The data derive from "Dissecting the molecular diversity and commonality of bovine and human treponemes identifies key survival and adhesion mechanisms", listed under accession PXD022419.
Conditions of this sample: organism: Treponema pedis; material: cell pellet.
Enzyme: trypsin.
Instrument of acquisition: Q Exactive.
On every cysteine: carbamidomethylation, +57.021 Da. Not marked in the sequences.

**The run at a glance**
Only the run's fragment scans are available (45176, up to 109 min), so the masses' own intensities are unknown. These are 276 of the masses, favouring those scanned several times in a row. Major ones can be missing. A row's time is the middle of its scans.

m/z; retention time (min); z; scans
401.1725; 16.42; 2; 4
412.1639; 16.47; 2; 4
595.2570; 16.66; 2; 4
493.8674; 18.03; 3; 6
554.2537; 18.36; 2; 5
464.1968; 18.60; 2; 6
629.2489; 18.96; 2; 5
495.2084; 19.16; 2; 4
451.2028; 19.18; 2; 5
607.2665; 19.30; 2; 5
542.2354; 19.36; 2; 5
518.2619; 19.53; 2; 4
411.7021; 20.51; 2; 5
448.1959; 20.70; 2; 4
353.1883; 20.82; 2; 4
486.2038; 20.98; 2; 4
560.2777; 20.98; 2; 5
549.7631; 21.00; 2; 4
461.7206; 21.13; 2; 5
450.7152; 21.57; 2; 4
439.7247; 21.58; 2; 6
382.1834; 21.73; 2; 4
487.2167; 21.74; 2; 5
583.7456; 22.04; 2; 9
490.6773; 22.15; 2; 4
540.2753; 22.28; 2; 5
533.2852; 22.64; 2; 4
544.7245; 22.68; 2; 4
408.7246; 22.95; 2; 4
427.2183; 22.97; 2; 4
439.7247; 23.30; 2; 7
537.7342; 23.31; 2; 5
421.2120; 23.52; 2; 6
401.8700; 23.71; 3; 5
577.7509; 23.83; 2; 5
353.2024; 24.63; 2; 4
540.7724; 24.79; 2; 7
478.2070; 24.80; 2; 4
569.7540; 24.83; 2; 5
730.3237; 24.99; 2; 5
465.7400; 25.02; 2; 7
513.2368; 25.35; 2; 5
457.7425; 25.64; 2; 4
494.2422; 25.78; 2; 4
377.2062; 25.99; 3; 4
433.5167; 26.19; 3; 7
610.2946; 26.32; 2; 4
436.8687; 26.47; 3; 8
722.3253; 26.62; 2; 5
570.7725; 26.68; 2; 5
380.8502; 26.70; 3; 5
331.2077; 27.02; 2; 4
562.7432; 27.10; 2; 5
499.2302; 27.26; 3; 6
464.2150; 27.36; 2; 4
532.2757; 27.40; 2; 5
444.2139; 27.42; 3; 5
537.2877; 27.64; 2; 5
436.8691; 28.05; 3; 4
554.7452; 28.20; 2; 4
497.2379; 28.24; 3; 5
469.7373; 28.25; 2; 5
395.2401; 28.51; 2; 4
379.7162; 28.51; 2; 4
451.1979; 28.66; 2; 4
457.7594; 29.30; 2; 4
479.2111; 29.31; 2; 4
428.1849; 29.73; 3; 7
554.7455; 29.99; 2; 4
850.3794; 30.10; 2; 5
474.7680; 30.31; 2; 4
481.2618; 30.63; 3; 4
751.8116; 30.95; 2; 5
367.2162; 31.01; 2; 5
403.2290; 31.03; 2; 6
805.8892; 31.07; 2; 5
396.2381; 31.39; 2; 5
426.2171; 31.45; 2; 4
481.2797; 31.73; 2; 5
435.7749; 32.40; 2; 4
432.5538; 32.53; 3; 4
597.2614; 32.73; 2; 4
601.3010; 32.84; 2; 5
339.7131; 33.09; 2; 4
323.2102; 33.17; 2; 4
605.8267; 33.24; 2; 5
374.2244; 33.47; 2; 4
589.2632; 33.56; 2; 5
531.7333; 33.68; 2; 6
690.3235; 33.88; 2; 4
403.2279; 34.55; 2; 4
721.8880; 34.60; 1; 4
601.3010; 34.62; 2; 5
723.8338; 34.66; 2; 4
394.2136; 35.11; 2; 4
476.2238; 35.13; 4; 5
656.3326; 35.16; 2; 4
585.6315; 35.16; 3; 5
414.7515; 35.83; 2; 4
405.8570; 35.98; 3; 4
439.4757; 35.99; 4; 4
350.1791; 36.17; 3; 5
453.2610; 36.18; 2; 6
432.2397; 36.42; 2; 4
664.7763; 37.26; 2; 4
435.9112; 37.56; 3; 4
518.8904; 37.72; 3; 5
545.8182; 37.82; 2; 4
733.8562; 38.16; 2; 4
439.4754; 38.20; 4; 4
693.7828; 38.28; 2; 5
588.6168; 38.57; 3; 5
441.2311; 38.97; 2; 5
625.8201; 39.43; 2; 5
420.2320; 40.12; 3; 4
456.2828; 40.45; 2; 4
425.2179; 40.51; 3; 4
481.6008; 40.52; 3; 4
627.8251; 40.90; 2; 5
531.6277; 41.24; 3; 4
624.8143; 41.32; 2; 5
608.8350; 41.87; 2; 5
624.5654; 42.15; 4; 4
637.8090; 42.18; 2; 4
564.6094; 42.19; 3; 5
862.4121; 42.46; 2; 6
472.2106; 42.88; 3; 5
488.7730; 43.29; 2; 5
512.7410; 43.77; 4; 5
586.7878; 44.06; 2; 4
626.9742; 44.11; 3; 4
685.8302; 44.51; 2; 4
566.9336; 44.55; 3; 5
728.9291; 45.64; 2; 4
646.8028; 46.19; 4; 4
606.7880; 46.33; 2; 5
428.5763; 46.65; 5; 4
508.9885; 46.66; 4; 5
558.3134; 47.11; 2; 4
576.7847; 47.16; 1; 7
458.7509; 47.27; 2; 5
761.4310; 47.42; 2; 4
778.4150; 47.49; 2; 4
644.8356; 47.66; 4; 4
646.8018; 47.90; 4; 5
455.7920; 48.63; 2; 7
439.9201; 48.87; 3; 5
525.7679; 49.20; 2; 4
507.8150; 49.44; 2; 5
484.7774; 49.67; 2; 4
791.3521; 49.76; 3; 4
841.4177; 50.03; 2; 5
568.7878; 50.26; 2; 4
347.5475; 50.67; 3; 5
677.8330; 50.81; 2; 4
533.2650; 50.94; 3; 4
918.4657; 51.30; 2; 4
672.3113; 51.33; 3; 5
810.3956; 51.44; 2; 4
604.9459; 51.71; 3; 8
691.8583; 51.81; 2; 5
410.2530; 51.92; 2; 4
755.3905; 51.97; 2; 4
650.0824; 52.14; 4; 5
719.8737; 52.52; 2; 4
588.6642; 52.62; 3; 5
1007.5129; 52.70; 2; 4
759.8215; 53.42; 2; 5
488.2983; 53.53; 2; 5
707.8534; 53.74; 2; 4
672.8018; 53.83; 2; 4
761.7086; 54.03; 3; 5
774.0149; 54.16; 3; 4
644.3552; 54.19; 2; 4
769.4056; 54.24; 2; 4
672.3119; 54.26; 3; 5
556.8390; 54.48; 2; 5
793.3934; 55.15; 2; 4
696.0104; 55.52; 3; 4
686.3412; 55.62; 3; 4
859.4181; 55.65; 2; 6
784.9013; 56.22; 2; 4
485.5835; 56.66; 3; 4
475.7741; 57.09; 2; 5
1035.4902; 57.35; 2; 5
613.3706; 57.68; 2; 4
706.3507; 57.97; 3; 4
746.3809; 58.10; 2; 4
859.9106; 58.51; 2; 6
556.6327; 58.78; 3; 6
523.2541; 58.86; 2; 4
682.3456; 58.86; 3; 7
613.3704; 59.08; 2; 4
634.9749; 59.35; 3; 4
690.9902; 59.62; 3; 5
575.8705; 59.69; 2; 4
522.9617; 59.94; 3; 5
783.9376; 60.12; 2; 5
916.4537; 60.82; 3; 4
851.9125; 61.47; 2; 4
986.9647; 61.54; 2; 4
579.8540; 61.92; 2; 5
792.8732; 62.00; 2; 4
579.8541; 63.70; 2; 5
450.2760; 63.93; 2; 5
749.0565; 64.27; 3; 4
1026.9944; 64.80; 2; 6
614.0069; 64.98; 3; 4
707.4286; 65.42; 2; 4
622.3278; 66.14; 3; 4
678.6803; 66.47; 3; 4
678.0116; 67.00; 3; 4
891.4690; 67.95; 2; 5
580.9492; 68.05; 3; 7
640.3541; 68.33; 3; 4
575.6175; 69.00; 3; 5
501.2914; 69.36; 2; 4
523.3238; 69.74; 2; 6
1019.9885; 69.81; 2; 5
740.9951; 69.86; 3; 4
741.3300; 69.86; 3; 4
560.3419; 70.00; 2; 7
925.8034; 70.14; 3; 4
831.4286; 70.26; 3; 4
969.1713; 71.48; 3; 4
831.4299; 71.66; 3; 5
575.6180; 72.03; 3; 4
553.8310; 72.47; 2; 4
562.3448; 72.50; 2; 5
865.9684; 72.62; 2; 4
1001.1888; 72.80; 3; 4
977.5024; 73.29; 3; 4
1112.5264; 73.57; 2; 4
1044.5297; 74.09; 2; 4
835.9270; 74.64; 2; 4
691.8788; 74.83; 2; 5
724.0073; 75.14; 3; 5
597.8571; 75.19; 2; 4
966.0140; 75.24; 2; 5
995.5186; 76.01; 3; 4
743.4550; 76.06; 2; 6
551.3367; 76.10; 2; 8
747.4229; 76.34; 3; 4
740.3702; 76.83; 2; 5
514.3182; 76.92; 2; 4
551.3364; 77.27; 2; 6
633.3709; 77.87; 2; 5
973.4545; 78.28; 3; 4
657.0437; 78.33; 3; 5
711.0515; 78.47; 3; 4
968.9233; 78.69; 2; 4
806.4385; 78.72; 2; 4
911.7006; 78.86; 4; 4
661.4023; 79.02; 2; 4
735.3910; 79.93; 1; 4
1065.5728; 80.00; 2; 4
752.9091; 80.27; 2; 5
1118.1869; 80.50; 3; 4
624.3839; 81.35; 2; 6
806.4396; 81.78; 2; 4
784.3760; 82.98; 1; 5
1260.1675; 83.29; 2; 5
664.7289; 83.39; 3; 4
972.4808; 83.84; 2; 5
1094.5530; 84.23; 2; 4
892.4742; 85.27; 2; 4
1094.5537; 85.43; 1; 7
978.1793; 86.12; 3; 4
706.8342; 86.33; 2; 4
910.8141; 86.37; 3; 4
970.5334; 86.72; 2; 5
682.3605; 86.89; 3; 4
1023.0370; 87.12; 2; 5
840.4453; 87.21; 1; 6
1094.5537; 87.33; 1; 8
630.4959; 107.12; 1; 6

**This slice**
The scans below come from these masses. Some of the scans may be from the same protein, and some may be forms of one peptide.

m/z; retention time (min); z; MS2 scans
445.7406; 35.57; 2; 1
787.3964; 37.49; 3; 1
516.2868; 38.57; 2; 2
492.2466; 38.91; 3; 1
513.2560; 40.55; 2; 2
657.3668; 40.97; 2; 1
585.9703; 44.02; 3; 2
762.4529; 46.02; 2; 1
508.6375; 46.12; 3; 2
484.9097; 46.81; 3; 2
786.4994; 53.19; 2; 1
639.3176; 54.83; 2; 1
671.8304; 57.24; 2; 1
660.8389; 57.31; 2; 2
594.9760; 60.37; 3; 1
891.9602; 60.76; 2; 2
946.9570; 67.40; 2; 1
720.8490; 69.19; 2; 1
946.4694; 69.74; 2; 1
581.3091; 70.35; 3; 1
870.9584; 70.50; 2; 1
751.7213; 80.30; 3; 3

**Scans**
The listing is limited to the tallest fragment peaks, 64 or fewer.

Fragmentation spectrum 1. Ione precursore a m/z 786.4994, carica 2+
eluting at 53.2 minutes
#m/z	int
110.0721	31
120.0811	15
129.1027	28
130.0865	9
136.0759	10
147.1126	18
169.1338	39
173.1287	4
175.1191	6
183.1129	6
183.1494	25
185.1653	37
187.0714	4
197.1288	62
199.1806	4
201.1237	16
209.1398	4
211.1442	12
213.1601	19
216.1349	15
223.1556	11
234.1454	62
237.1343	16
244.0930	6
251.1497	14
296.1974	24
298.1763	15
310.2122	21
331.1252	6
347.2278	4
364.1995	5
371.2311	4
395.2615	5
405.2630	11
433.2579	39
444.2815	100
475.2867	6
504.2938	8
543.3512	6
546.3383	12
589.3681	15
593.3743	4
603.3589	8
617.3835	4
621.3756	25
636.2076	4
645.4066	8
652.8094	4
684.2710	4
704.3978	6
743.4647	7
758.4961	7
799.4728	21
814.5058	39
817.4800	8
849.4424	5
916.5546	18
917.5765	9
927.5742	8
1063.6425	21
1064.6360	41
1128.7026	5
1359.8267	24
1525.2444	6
Peak identities:
110.0721  imm. H
129.1027  y1-H2O
130.0865  y1-NH3
147.1126  y1
169.1338  int PV-CO
173.1287  int TV-CO
183.1129  int TV-H2O
183.1494  int LP-CO
185.1653  a2
197.1288  int PV
201.1237  int TV
209.1398  int VH-CO
211.1442  int LP
213.1601  b2
216.1349  y2-H2O
223.1556  int HI-CO
234.1454  y2
237.1343  int VH
251.1497  int HI
296.1974  int PVV
298.1763  int PIS
310.2122  b3
347.2278  y3
371.2311  int ATVV
433.2579  int PVVH
444.2815  y4
543.3512  y5
546.3383  int PVVHI
645.4066  b6
743.4647  y7
758.4961  b7
814.5058  y8
927.5742  y9
1064.6360  y10
1128.7026  b11
1359.8267  y13
Suggested sequence: VLPVVHIATVVPISK
Confidence in the match: 99%
Protein: Glycine reductase complex component B subunit gamma (HMPREF9195_00485, A0AA87TFP9, Treponema medium)

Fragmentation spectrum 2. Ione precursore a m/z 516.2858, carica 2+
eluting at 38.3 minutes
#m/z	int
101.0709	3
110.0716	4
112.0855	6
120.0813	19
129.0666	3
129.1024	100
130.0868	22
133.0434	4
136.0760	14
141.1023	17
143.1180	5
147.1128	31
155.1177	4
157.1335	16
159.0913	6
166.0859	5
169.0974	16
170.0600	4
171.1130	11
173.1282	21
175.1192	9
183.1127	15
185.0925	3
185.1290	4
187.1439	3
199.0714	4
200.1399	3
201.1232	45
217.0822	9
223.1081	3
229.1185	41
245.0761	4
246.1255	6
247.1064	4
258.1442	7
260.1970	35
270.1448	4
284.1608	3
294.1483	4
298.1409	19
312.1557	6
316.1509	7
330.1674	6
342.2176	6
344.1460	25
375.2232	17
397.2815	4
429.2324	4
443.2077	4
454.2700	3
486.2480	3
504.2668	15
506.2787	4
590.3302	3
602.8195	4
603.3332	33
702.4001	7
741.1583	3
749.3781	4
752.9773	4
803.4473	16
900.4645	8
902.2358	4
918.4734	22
Peak identities:
129.1024  y1-H2O
130.0868  y1-NH3
147.1128  y1
199.0714  int DT-H2O
201.1232  a2
217.0822  int DT
229.1185  b2
245.0761  int ED
260.1970  y2
298.1409  int DTV-H2O
312.1557  b3-H2O
316.1509  int DTV
330.1674  b3
344.1460  int VED
375.2232  y3
429.2324  b4
486.2480  y4-H2O
504.2668  y4
603.3332  y5
702.4001  y6
803.4473  y7
900.4645  y8-H2O
918.4734  y8
Suggested sequence: IDTVVEDLK
Confidence in the match: 99%
Protein: TldD/PmbA (TPE_2187, S6A4Q5, Treponema pedis)

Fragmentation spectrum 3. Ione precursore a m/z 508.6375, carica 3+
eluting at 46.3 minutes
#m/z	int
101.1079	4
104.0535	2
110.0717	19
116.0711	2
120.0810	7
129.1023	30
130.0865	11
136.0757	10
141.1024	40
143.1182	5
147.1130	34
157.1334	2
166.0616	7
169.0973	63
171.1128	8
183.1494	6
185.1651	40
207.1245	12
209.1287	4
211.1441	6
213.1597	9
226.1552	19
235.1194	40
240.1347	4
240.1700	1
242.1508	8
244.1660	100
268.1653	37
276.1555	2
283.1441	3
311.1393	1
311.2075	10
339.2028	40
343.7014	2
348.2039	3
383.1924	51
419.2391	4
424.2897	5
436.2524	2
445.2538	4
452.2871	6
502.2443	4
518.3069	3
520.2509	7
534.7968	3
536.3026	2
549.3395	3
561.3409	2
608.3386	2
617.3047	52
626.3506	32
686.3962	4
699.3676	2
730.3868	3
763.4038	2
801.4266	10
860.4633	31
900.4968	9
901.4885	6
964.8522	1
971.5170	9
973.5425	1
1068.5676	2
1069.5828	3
Peak identities:
101.1079  imm. K
110.0717  imm. H
129.1023  y1-H2O
130.0865  y1-NH3
147.1130  y1
185.1651  a2
213.1597  b2
226.1552  y2-H2O
242.1508  int AVA
244.1660  y2
268.1653  int VPA
339.2028  int PAVA
348.2039  int IPH
383.1924  int PLGD
419.2391  int AIPH
445.2538  int IPHP
452.2871  int PAVAI
549.3395  int PAVAIP
608.3386  y6-H2O
617.3047  int PHPLGD
626.3506  y6
763.4038  y7
860.4633  y8
973.5425  y9
Suggested sequence: IVPAVAIPHPLGDPK
Confidence in the match: 99%
Protein: a variant or close relative of Glycine reductase complex component B subunit gamma (HMPREF9195_00485, A0AA87TFP9, Treponema medium)

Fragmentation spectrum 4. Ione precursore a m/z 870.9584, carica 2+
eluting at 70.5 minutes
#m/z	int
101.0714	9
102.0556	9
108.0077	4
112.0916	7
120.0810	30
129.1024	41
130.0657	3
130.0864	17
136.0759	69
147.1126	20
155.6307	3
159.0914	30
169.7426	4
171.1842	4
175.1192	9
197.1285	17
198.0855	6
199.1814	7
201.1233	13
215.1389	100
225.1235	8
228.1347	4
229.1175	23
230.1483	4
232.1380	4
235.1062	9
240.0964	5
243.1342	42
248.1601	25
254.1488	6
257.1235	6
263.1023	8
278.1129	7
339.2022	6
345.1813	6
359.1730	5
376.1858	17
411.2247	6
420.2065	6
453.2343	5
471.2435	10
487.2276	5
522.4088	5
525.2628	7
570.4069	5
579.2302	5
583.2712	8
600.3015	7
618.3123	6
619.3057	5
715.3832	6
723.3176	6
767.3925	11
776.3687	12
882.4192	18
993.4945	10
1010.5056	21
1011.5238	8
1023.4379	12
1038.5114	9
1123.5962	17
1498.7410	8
Peak identities:
102.0556  a1
120.0810  imm. F
129.1024  y1-H2O
130.0864  y1-NH3
136.0759  imm. Y
147.1126  y1
201.1233  int ID-CO
215.1389  a2
225.1235  b2-H2O
229.1175  int ID
230.1483  y2-H2O
235.1062  int DF-CO
243.1342  b2
248.1601  y2
263.1023  int DF
278.1129  int NY
376.1858  int IDF
411.2247  y3
453.2343  b4-H2O
471.2435  b4
525.2628  y4
600.3015  b5-H2O
618.3123  b5
767.3925  y6
882.4192  y7
993.4945  y8-NH3
1010.5056  y8
1123.5962  y9
Suggested sequence: EIIDFIKDLENYTK
Confidence in the match: 99%
Protein: TldD/PmbA (TPE_2187, S6A4Q5, Treponema pedis)

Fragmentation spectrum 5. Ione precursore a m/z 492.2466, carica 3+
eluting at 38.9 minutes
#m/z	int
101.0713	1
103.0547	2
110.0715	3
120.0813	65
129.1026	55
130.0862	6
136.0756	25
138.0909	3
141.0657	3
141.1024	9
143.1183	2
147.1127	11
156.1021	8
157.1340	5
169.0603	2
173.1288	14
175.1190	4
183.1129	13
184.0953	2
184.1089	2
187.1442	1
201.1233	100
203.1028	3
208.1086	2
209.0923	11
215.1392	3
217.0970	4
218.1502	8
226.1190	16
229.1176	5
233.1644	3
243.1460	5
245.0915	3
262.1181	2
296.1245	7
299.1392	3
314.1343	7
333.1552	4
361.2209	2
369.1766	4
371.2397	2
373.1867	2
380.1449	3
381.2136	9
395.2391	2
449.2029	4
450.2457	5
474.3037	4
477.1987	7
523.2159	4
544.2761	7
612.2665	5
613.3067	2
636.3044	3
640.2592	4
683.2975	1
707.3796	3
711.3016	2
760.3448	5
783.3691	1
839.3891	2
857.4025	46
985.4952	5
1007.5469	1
Peak identities:
120.0813  imm. F
129.1026  y1-H2O
130.0862  y1-NH3
136.0756  imm. Y
147.1127  y1
201.1233  a2
218.1502  y2
229.1176  b2
243.1460  int NK
262.1181  int FN
296.1245  int PSE-H2O
314.1343  int PSE
380.1449  int SEY
381.2136  y3
477.1987  int PSEY
544.2761  y4
640.2592  int PSEYY
711.3016  int PSEYYA
760.3448  y6
839.3891  y7-H2O
857.4025  y7
985.4952  y8
Suggested sequence: DLFNKPSEYYAK
Confidence in the match: 99%
Protein: TldD/PmbA (TPE_2187, S6A4Q5, Treponema pedis)

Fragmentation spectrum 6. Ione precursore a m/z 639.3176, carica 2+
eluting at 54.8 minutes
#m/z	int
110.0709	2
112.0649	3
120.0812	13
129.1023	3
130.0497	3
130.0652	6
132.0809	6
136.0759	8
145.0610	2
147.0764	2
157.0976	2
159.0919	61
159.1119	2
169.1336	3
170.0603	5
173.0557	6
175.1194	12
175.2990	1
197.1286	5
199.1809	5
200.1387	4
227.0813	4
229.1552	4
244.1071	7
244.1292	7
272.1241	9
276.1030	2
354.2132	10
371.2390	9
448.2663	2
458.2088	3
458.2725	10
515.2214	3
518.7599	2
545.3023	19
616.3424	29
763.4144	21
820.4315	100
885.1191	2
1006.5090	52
Peak identities:
120.0812  imm. F
129.1023  int GV-CO
145.0610  a2
157.0976  int GV
159.0919  imm. W
169.1336  int PV-CO
173.0557  b2
175.1194  y1
197.1286  int PV
244.1071  int WG
244.1292  a3
272.1241  b3
354.2132  y3-NH3
371.2390  y3
458.2088  b4
458.2725  y4
515.2214  b5
545.3023  y5
616.3424  y6
763.4144  y7
820.4315  y8
1006.5090  y9
Suggested sequence: DGVWGFASSPVR
Confidence in the match: 99%
Protein: TldD/PmbA (TPE_2187, S6A4Q5, Treponema pedis)

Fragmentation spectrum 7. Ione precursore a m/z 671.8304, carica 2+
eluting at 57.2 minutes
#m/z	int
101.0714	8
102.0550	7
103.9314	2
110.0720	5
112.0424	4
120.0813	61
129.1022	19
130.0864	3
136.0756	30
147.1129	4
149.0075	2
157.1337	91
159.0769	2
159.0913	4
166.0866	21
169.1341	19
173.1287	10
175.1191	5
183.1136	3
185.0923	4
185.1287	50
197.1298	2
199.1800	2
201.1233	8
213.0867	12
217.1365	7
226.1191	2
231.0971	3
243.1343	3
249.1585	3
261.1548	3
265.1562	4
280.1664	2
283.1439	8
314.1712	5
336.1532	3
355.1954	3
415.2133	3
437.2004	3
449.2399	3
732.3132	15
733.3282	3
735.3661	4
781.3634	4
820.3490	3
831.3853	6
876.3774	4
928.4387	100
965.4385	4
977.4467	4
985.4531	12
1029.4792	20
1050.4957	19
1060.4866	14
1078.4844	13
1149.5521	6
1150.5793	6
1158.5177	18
Peak identities:
101.0714  imm. Q
102.0550  imm. E
120.0813  imm. F
157.1337  a2
166.0866  y1
169.1341  int PV-CO
173.1287  int TV-CO
183.1136  int TV-H2O
185.1287  b2
197.1298  int PV
201.1233  int TV
213.0867  int ET-H2O
231.0971  int ET
243.1343  int LE
265.1562  y2
314.1712  b3
415.2133  b4
732.3132  y6
831.3853  y7
928.4387  y8
977.4467  b9
1029.4792  y9
1060.4866  b10-H2O
1078.4844  b10
1158.5177  y10
Suggested sequence: ALETPVSEQTVF plus a sodium ion in place of a proton (+21.982 Da), site not determined
Confidence in the match: 90%
Protein: a variant or close relative of Glycine reductase complex component B subunit gamma (HMPREF9195_00485, A0AA87TFP9, Treponema medium)

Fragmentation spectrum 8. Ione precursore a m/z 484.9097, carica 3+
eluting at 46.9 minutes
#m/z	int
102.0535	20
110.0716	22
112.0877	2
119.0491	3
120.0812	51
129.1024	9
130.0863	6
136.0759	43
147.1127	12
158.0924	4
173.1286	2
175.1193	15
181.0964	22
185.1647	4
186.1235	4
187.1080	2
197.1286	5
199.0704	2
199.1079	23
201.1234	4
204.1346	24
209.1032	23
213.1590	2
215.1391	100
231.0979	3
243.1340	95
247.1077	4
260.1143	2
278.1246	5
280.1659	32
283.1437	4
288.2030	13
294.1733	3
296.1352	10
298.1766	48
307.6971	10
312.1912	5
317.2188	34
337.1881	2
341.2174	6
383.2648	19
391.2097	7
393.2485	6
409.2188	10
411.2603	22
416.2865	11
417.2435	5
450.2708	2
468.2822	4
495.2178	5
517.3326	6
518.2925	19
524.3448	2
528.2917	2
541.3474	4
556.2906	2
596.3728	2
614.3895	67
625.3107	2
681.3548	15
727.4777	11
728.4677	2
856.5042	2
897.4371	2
Peak identities:
102.0535  imm. E
110.0716  imm. H
112.0877  imm. R-NH3
120.0812  imm. F
136.0759  imm. Y
158.0924  y1-NH3
175.1193  y1
209.1032  b2
278.1246  b3-H2O
288.2030  y2
296.1352  b3
391.2097  b4-H2O
409.2188  b4
417.2435  y3
518.2925  y4
528.2917  a5
556.2906  b5
625.3107  b6-H2O
681.3548  y5
897.4371  y7
Suggested sequence: HASLFSEYTELR
Confidence in the match: 99%
Protein: TldD/PmbA (TPE_2187, S6A4Q5, Treponema pedis)
Another precursor seems to contribute: LEIPTVIGK (2+, m/z 485.30): y1 147.1127, y2 204.1346, b2 243.1340, y3 317.2188, y4 416.2865, y5 517.3326, y6 614.3895

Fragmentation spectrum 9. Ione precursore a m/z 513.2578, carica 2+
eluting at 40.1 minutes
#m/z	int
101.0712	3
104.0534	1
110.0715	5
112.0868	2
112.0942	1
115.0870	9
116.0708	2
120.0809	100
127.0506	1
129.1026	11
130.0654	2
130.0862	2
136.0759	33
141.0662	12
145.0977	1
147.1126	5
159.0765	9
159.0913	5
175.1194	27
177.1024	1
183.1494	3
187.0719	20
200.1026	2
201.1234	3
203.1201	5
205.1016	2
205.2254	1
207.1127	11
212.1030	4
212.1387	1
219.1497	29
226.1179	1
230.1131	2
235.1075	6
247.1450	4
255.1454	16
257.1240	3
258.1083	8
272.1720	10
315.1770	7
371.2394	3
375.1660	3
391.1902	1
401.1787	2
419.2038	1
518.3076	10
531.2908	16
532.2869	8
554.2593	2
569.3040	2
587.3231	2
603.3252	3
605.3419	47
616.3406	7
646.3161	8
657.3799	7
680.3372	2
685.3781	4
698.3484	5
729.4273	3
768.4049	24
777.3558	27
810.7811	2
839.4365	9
Peak identities:
112.0868  imm. R-NH3
120.0809  imm. F
136.0759  imm. Y
159.0765  a2
175.1194  y1
187.0719  b2
207.1127  int AY-CO
219.1497  int FV-CO
230.1131  a3
235.1075  int AY
247.1450  int FV
255.1454  y2-NH3
258.1083  b3
272.1720  y2
371.2394  y3
518.3076  y4
605.3419  y5
768.4049  y6
839.4365  y7
Suggested sequence: ADAYSFVPR
Confidence in the match: 99%
Protein: TldD/PmbA (TPE_2187, S6A4Q5, Treponema pedis)

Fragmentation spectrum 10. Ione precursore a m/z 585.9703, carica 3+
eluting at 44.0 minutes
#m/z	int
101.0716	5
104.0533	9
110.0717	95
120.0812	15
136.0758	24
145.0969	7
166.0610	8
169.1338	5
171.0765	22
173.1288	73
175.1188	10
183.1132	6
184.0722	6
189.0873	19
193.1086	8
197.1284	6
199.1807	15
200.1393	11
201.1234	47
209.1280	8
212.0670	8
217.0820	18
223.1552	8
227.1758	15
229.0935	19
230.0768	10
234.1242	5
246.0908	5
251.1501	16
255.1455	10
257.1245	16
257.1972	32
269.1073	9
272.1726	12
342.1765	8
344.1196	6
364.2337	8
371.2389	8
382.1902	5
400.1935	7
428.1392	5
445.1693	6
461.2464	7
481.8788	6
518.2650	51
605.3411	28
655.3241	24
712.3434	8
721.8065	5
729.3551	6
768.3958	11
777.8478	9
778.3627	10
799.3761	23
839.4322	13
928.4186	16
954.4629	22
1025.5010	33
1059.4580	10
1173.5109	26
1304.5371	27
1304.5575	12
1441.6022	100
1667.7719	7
Compared with scan 9, the neutral mass is about 730.39 Da heavier. Recurring here: that scan's y1, y2, y3, y5, y6 and y7.
Peak identities:
120.0812  imm. F
136.0758  imm. Y
173.1288  a2
175.1188  y1
183.1132  b2-H2O
201.1234  b2
255.1455  y2-NH3
272.1726  y2
371.2389  y3
605.3411  y5
768.3958  y6
839.4322  y7
954.4629  y8
1025.5010  y9
Suggested sequence: SLVTSDKADAYSFVPR
Confidence in the match: 99%
Protein: TldD/PmbA (TPE_2187, S6A4Q5, Treponema pedis)
Another precursor seems to contribute: TDNNILILHMNMESGHGGATGR (4+, m/z 585.28): b2 217.0820, b4 445.1693, y5 461.2464, y6 518.2650, y7 655.3241, y8 712.3434, y9 799.3761, y10 928.4186, y11 1059.4580, y13 1304.5371, y14 1441.6022, y16 1667.7719

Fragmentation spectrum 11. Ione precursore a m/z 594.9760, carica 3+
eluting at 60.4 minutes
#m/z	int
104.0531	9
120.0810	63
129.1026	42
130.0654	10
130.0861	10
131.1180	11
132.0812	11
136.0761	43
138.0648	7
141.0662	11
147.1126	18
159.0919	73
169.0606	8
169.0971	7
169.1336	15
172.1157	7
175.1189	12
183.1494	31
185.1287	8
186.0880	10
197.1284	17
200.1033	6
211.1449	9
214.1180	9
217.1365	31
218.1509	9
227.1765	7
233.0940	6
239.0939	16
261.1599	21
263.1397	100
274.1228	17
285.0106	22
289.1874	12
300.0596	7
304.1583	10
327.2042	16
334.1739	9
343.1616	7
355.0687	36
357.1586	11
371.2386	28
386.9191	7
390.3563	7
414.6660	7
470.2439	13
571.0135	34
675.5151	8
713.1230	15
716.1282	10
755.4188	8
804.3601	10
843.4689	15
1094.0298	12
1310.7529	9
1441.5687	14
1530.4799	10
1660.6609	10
Peak identities:
129.1026  y1-H2O
130.0861  y1-NH3
147.1126  y1
159.0919  imm. W
218.1509  y2
274.1228  b2
289.1874  y3
470.2439  b4
Suggested sequence: LCPVPIWIDDEGVAAK
Confidence in the match: 90%
Protein: TldD/PmbA (TPE_2187, S6A4Q5, Treponema pedis)

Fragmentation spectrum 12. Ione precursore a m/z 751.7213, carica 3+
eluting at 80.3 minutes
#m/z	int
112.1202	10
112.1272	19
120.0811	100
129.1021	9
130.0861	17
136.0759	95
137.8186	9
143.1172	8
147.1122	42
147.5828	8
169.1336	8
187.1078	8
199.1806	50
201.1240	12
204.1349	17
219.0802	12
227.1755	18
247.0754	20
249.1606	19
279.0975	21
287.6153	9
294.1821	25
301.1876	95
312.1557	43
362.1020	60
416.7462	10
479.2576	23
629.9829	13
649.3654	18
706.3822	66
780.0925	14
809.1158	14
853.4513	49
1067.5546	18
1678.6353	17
Peak identities:
120.0811  imm. F
129.1021  y1-H2O
130.0861  y1-NH3
136.0759  imm. Y
147.1122  y1
199.1806  a2
227.1755  b2
279.0975  int YD
294.1821  y2
312.1557  int PVD
479.2576  y4
649.3654  y6
706.3822  y7
853.4513  y8
1067.5546  y10
Suggested sequence: LIAN[+0.9840]GEPVDLYDVFGGLGQFK
Confidence in the match: 90%
Protein: TldD/PmbA (TPE_2187, S6A4Q5, Treponema pedis)

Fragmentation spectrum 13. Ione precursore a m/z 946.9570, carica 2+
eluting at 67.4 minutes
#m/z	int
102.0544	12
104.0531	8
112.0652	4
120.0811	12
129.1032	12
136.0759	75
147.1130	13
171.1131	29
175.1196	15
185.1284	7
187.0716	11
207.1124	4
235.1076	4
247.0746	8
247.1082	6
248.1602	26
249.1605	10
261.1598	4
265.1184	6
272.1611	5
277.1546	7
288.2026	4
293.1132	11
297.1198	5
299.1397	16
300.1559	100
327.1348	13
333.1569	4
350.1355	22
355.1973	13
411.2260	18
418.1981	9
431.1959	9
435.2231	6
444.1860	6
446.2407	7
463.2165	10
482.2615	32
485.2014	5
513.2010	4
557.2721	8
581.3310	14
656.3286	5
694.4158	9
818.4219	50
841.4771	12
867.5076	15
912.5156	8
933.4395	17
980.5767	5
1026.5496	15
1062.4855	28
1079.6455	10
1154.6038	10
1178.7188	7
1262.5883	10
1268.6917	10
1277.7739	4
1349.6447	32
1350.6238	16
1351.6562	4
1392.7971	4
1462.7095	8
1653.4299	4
Peak identities:
102.0544  imm. E
104.0531  imm. M
120.0811  imm. F
136.0759  imm. Y
175.1196  y1
185.1284  b2
187.0716  int AD
247.0746  int DM
261.1598  int FI
272.1611  a3
288.2026  y2
299.1397  int YY-CO
300.1559  b3
327.1348  int YY
431.1959  b4
818.4219  y6
933.4395  y7
1062.4855  y8
1262.5883  y10
1349.6447  y11
1462.7095  y12
Suggested sequence: LADMISSIEN[+0.9840]GYYFIR
Confidence in the match: 99%
Protein: TldD/PmbA (TPE_2187, S6A4Q5, Treponema pedis)

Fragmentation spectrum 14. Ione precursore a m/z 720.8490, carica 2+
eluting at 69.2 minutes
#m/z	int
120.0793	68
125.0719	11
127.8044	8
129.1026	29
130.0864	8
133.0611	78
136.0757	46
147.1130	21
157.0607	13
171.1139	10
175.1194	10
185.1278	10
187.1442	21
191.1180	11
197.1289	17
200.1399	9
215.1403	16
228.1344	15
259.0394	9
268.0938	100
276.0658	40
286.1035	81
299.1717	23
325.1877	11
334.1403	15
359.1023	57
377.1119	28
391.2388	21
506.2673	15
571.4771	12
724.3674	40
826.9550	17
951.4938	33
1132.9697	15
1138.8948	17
Peak identities:
120.0793  imm. F
129.1026  y1-H2O
130.0864  y1-NH3
147.1130  y1
228.1344  int AGV
276.0658  b2
299.1717  int AGVA
334.1403  int AFD
359.1023  b3-H2O
377.1119  b3
391.2388  y3
506.2673  y4
724.3674  y6
951.4938  y9
Suggested sequence: DCTIAGVAFDMLK
Confidence in the match: 99%
Protein: TldD/PmbA (TPE_2187, S6A4Q5, Treponema pedis)

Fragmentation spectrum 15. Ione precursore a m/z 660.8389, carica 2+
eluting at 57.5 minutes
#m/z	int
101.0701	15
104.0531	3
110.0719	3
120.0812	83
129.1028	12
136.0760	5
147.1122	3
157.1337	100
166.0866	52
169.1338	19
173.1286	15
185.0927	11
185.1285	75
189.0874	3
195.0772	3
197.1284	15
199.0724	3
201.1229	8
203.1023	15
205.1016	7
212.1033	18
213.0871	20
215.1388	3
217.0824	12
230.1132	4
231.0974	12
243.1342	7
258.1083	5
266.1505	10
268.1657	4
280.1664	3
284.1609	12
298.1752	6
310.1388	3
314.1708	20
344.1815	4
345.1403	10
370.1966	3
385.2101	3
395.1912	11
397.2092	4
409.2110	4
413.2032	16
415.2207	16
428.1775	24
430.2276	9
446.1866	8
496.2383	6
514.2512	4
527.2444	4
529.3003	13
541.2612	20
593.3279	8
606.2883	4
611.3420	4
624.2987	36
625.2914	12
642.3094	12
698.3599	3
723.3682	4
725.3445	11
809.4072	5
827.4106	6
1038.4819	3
Against scan 7, this peptide measures about 21.98 Da lighter. Shared peaks include that scan's b2, b3, b4 and y1. Moved by the same mass: that scan's y7 to 809.4072.
Peak identities:
101.0701  imm. Q
120.0812  imm. F
157.1337  a2
166.0866  y1
169.1338  int PV-CO
173.1286  int TV-CO
185.1285  b2
189.0874  int SE-CO
197.1284  int PV
199.0724  int SE-H2O
201.1229  int TV
203.1023  int ET-CO
212.1033  int QT-H2O
213.0871  int ET-H2O
215.1388  int LE-CO
217.0824  int SE
230.1132  int QT
231.0974  int ET
243.1342  int LE
258.1083  int EQ
266.1505  int PVS-H2O
280.1664  int TPV-H2O
284.1609  int PVS
298.1752  int TPV
314.1708  b3
344.1815  int LET
345.1403  int SEQ
385.2101  int TPVS
397.2092  b4-H2O
413.2032  int PVSE
415.2207  b4
446.1866  int SEQT
541.2612  int PVSEQ
593.3279  b6-H2O
606.2883  y5-NH3
611.3420  b6
642.3094  int PVSEQT
809.4072  y7
827.4106  b8
Suggested sequence: ALETPVSEQTVF
Confidence in the match: 99%
Protein: a variant or close relative of Glycine reductase complex component B subunit gamma (HMPREF9195_00485, A0AA87TFP9, Treponema medium)

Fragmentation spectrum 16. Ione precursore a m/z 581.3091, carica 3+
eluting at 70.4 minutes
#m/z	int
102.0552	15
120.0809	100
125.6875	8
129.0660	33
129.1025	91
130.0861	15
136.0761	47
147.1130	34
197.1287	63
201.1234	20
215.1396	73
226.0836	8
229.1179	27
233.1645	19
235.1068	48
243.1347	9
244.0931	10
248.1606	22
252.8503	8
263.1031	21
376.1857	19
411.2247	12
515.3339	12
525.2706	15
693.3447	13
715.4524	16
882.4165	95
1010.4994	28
Peak identities:
102.0552  a1
120.0809  imm. F
129.1025  y1-H2O
130.0861  y1-NH3
136.0761  imm. Y
147.1130  y1
201.1234  int ID-CO
215.1396  a2
226.0836  int EN-H2O
229.1179  int ID
235.1068  int DF-CO
243.1347  b2
244.0931  int EN
248.1606  y2
263.1031  int DF
376.1857  int IDF
411.2247  y3
525.2706  y4
693.3447  y11^2
882.4165  y7
1010.4994  y8
Suggested sequence: EIIDFIKDLENYTK selected as M+1
Confidence in the match: 99%
Protein: TldD/PmbA (TPE_2187, S6A4Q5, Treponema pedis)

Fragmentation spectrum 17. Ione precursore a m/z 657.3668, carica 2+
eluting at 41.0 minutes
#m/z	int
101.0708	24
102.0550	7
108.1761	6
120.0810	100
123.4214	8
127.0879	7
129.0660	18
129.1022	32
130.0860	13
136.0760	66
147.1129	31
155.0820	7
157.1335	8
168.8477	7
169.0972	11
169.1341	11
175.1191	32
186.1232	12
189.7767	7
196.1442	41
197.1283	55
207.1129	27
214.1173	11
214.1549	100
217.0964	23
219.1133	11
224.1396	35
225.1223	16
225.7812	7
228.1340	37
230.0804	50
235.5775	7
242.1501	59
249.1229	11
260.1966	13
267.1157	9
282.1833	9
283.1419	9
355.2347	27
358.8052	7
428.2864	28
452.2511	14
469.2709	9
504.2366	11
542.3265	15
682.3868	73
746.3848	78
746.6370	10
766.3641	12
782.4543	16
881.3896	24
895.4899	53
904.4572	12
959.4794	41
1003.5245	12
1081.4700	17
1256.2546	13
Peak identities:
101.0708  a1
129.1022  y1-H2O
130.0860  y1-NH3
147.1129  y1
214.1549  a2
224.1396  b2-H2O
225.1223  b2-NH3
242.1501  b2
260.1966  y2
282.1833  int PAI
283.1419  int GGPA
355.2347  b3
428.2864  y4
452.2511  b4-NH3
469.2709  b4
542.3265  y6
682.3868  y8-CH4SO
746.3848  y8
Suggested sequence: QLINVGM[+15.9949]GGPAIK
Confidence in the match: 99%
Protein: TldD/PmbA (TPE_2187, S6A4Q5, Treponema pedis)

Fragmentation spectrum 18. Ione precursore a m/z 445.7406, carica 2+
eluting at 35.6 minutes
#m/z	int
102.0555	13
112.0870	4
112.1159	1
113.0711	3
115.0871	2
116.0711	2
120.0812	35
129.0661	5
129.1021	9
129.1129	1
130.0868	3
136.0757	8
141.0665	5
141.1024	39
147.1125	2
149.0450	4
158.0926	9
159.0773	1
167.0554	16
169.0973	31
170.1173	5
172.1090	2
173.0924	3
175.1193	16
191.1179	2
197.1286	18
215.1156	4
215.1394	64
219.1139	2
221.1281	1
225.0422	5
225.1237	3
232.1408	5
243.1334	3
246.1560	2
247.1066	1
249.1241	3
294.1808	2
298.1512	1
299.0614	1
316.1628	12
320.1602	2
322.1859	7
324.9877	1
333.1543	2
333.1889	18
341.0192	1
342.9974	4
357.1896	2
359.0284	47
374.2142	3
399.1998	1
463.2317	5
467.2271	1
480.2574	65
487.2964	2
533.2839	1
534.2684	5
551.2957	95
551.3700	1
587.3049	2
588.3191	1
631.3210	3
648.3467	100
Peak identities:
102.0555  a1
112.0870  imm. R-NH3
120.0812  imm. F
129.1129  imm. R
141.0665  int TG-H2O
141.1024  int PA-CO
158.0926  y1-NH3
159.0773  int TG
169.0973  int PA
175.1193  y1
191.1179  int AF-CO
215.1156  y2-NH3
215.1394  a2
219.1139  int AF
221.1281  int FT-CO
225.1237  b2-H2O
232.1408  y2
243.1334  b2
249.1241  int FT
316.1628  y3-NH3
320.1602  int AFT
333.1889  y3
463.2317  y4-NH3
480.2574  y4
533.2839  y5-H2O
534.2684  y5-NH3
551.2957  y5
631.3210  y6-NH3
648.3467  y6
Suggested sequence: ELPAFTGR
Confidence in the match: 99%
Protein: TldD/PmbA (TPE_2187, S6A4Q5, Treponema pedis)

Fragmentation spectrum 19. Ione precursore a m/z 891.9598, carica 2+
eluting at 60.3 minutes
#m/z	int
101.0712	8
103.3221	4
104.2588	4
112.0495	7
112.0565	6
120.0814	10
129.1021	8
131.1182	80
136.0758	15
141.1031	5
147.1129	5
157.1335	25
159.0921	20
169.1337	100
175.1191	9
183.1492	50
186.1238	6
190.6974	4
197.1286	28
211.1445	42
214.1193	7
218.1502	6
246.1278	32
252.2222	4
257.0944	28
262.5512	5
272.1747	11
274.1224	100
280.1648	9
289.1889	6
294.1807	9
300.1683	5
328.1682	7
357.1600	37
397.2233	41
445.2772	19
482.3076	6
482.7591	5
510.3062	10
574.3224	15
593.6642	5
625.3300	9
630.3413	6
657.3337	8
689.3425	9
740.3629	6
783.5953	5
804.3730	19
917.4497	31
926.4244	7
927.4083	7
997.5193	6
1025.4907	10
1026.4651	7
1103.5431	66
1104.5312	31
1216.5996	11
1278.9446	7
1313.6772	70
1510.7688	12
The same neutral mass as scan 11, in a different charge state and at about the same time. Shared peaks include that scan's b2, y1, y2 and y3.
Peak identities:
129.1021  y1-H2O
147.1129  y1
159.0921  imm. W
218.1502  y2
246.1278  a2
274.1224  b2
289.1889  y3
294.1807  int PVP
357.1600  int CPV
397.2233  int PIW
445.2772  y5
510.3062  int PIWI
574.3224  y6
657.3337  y12^2
689.3425  y7
740.3629  int PIWIDD
804.3730  y8
917.4497  y9
1103.5431  y10
1216.5996  y11
1313.6772  y12
Suggested sequence: LCPVPIWIDDEGVAAK
Confidence in the match: 99%
Protein: TldD/PmbA (TPE_2187, S6A4Q5, Treponema pedis)

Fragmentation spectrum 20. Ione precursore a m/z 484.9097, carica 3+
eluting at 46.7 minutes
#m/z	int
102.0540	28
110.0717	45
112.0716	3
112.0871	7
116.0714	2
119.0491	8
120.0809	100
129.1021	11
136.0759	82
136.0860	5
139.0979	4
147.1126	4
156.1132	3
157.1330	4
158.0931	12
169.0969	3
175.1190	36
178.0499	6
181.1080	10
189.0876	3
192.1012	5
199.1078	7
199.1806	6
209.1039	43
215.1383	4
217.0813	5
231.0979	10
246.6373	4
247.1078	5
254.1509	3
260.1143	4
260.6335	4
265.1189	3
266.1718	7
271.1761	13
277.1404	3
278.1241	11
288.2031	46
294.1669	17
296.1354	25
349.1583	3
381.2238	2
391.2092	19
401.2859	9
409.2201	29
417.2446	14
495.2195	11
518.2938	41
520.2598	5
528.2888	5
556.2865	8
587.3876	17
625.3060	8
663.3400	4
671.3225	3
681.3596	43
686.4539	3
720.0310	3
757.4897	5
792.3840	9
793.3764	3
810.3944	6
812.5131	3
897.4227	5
Same precursor as scan 8 and at about the same time. Recurring here: scan 8's b4, b5, y1, y2, y3, y4, y5 and y7.
Peak identities:
102.0540  imm. E
110.0717  imm. H
112.0871  imm. R-NH3
120.0809  imm. F
136.0759  imm. Y
158.0931  y1-NH3
175.1190  y1
181.1080  a2
189.0876  int SE-CO
209.1039  b2
217.0813  int SE
231.0979  int TE
247.1078  int YT-H2O
265.1189  int YT
271.1761  y2-NH3
278.1241  b3-H2O
288.2031  y2
296.1354  b3
381.2238  a4
391.2092  b4-H2O
409.2201  b4
417.2446  y3
518.2938  y4
556.2865  b5
625.3060  b6-H2O
663.3400  y5-H2O
681.3596  y5
792.3840  y6-H2O
793.3764  y6-NH3
810.3944  y6
897.4227  y7
Suggested sequence: HASLFSEYTELR
Confidence in the match: 99%
Protein: TldD/PmbA (TPE_2187, S6A4Q5, Treponema pedis)

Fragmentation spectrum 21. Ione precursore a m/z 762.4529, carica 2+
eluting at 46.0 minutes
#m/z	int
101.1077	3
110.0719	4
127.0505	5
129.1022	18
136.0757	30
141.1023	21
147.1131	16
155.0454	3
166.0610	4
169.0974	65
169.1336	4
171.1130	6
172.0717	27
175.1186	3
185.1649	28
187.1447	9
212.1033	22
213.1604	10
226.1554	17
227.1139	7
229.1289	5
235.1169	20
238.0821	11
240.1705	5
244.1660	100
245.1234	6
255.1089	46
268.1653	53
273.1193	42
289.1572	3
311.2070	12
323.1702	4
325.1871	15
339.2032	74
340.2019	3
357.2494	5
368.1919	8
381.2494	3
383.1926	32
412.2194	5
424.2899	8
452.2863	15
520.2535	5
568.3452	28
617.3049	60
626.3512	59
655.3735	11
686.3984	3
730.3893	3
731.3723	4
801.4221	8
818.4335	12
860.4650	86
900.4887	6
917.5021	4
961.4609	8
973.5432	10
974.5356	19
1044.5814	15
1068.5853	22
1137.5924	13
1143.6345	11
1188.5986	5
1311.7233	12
The same neutral mass as scan 3, at another charge and at about the same time. Shared peaks include scan 3's b2, y1, y2, y6, y8 and y9.
Peak identities:
101.1077  imm. K
110.0719  imm. H
129.1022  y1-H2O
147.1131  y1
185.1649  a2
213.1604  b2
226.1554  y2-H2O
244.1660  y2
268.1653  int VPA
339.2032  int PAVA
381.2494  b4
383.1926  int PLGD
452.2863  int PAVAI
617.3049  int PHPLGD
626.3512  y6
860.4650  y8
973.5432  y9
1044.5814  y10
1143.6345  y11
1311.7233  y13
Suggested sequence: IVPAVAIPHPLGDPK
Confidence in the match: 99%
Protein: a variant or close relative of Glycine reductase complex component B subunit gamma (HMPREF9195_00485, A0AA87TFP9, Treponema medium)
Another precursor seems to contribute: GNTIYGVYSPNLPK (2+, m/z 761.90): b2 172.0717, b3 273.1193, y3 357.2494, y5 568.3452, y6 655.3735, y9 974.5356, y10 1137.5924

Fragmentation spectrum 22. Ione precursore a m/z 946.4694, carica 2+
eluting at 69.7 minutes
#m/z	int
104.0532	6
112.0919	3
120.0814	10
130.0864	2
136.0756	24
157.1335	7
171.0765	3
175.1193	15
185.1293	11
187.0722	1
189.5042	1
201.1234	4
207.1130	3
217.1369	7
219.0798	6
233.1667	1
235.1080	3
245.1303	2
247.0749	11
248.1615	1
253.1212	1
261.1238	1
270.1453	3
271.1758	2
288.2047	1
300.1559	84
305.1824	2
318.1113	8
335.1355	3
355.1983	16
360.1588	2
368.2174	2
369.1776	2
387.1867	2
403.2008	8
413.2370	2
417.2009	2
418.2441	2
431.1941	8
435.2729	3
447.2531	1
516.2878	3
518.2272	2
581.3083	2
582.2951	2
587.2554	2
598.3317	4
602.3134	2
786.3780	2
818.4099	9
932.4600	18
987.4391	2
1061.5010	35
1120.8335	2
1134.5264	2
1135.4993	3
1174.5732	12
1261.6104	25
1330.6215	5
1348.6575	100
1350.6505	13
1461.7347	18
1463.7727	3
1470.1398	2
Compared with scan 13, this peptide measures about 0.98 Da lighter. The peaks in common include that scan's b2, b3, b4, y1, y2 and y6. Shifted by that mass: scan 13's y7 to 932.4600, y8 to 1061.5010, y10 to 1261.6104, y11 to 1348.6575, y12 to 1461.7347.
Peak identities:
104.0532  imm. M
120.0814  imm. F
136.0756  imm. Y
157.1335  a2
175.1193  y1
185.1293  b2
187.0722  int AD
201.1234  int IS
217.1369  int MI-CO
219.0798  int DM-CO
245.1303  int MI
247.0749  int DM
271.1758  y2-NH3
288.2047  y2
300.1559  b3
318.1113  int ADM
335.1355  int NGY
360.1588  int DMI
403.2008  a4
418.2441  y3-NH3
431.1941  b4
435.2729  y3
581.3083  y4-NH3
598.3317  y4
818.4099  y6
932.4600  y7
1061.5010  y8
1174.5732  y9
1261.6104  y10
1330.6215  y11-H2O
1348.6575  y11
1461.7347  y12
Suggested sequence: LADMISSIENGYYFIR
Confidence in the match: 99%
Protein: TldD/PmbA (TPE_2187, S6A4Q5, Treponema pedis)

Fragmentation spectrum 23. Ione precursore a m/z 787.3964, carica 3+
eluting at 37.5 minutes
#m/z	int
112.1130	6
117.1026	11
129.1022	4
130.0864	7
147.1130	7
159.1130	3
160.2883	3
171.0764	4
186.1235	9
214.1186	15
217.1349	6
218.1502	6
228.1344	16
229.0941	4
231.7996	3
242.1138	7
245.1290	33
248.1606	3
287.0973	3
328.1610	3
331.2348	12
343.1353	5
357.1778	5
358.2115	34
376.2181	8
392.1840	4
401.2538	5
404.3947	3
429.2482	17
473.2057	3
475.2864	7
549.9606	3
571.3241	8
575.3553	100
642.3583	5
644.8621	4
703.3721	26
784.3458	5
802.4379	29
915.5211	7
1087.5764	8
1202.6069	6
Peak identities:
129.1022  y1-H2O
130.0864  y1-NH3
147.1130  y1
228.1344  b2
248.1606  y2
287.0973  int NGD
328.1610  int VNN
357.1778  b3
358.2115  y3-H2O
376.2181  y3
475.2864  y4
571.3241  y5-H2O
703.3721  y6
784.3458  b8-NH3
802.4379  y7
915.5211  y8
1087.5764  y10
Suggested sequence: VQENTAASATSVNGDIVNNVQTK
Confidence in the match: 90%
Protein: TldD/PmbA (TPE_2187, S6A4Q5, Treponema pedis)

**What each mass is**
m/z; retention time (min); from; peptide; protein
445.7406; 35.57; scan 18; ELPAFTGR; TldD/PmbA (S6A4Q5)
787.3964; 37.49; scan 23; VQENTAASATSVNGDIVNNVQTK; TldD/PmbA (S6A4Q5)
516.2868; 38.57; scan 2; IDTVVEDLK; TldD/PmbA (S6A4Q5)
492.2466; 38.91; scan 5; DLFNKPSEYYAK; TldD/PmbA (S6A4Q5)
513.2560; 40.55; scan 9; ADAYSFVPR; TldD/PmbA (S6A4Q5)
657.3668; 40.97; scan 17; QLINVGM[+15.9949]GGPAIK; TldD/PmbA (S6A4Q5)
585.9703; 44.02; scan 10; SLVTSDKADAYSFVPR; TldD/PmbA (S6A4Q5)
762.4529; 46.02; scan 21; IVPAVAIPHPLGDPK; a variant or close relative of Glycine reductase complex component B subunit gamma (A0AA87TFP9)
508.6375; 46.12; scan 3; IVPAVAIPHPLGDPK; a variant or close relative of Glycine reductase complex component B subunit gamma (A0AA87TFP9)
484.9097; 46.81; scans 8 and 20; HASLFSEYTELR; TldD/PmbA (S6A4Q5)
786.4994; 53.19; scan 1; VLPVVHIATVVPISK; Glycine reductase complex component B subunit gamma (A0AA87TFP9)
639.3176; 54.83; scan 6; DGVWGFASSPVR; TldD/PmbA (S6A4Q5)
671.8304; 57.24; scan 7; ALETPVSEQTVF, carrying a sodium ion in place of a proton (+21.982 Da) at an undetermined site; a variant or close relative of Glycine reductase complex component B subunit gamma (A0AA87TFP9)
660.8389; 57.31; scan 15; ALETPVSEQTVF; a variant or close relative of Glycine reductase complex component B subunit gamma (A0AA87TFP9)
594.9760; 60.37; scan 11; LCPVPIWIDDEGVAAK; TldD/PmbA (S6A4Q5)
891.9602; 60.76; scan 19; LCPVPIWIDDEGVAAK; TldD/PmbA (S6A4Q5)
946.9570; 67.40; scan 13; LADMISSIEN[+0.9840]GYYFIR; TldD/PmbA (S6A4Q5)
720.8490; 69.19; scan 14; DCTIAGVAFDMLK; TldD/PmbA (S6A4Q5)
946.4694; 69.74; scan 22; LADMISSIENGYYFIR; TldD/PmbA (S6A4Q5)
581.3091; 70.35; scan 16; EIIDFIKDLENYTK selected as M+1; TldD/PmbA (S6A4Q5)
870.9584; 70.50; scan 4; EIIDFIKDLENYTK; TldD/PmbA (S6A4Q5)
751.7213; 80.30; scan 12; LIAN[+0.9840]GEPVDLYDVFGGLGQFK; TldD/PmbA (S6A4Q5)

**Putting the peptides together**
- Scans 1, 3, 7, 15 and 21: 3 peptides of Glycine reductase complex component B subunit gamma (HMPREF9195_00485, A0AA87TFP9, Treponema medium) or of its close relatives.
- Scans 2, 4, 5, 6, 8, 9, 10, 11, 12, 13, 14, 16, 17, 18, 19, 20, 22 and 23: 14 peptides of TldD/PmbA (TPE_2187, S6A4Q5, Treponema pedis). These scans cover residues 9-43, 54-65, 94-101, 117-130, 151-166, 175-216, 287-302, 358-373, 406-418 and 439-451 of its 460 residues.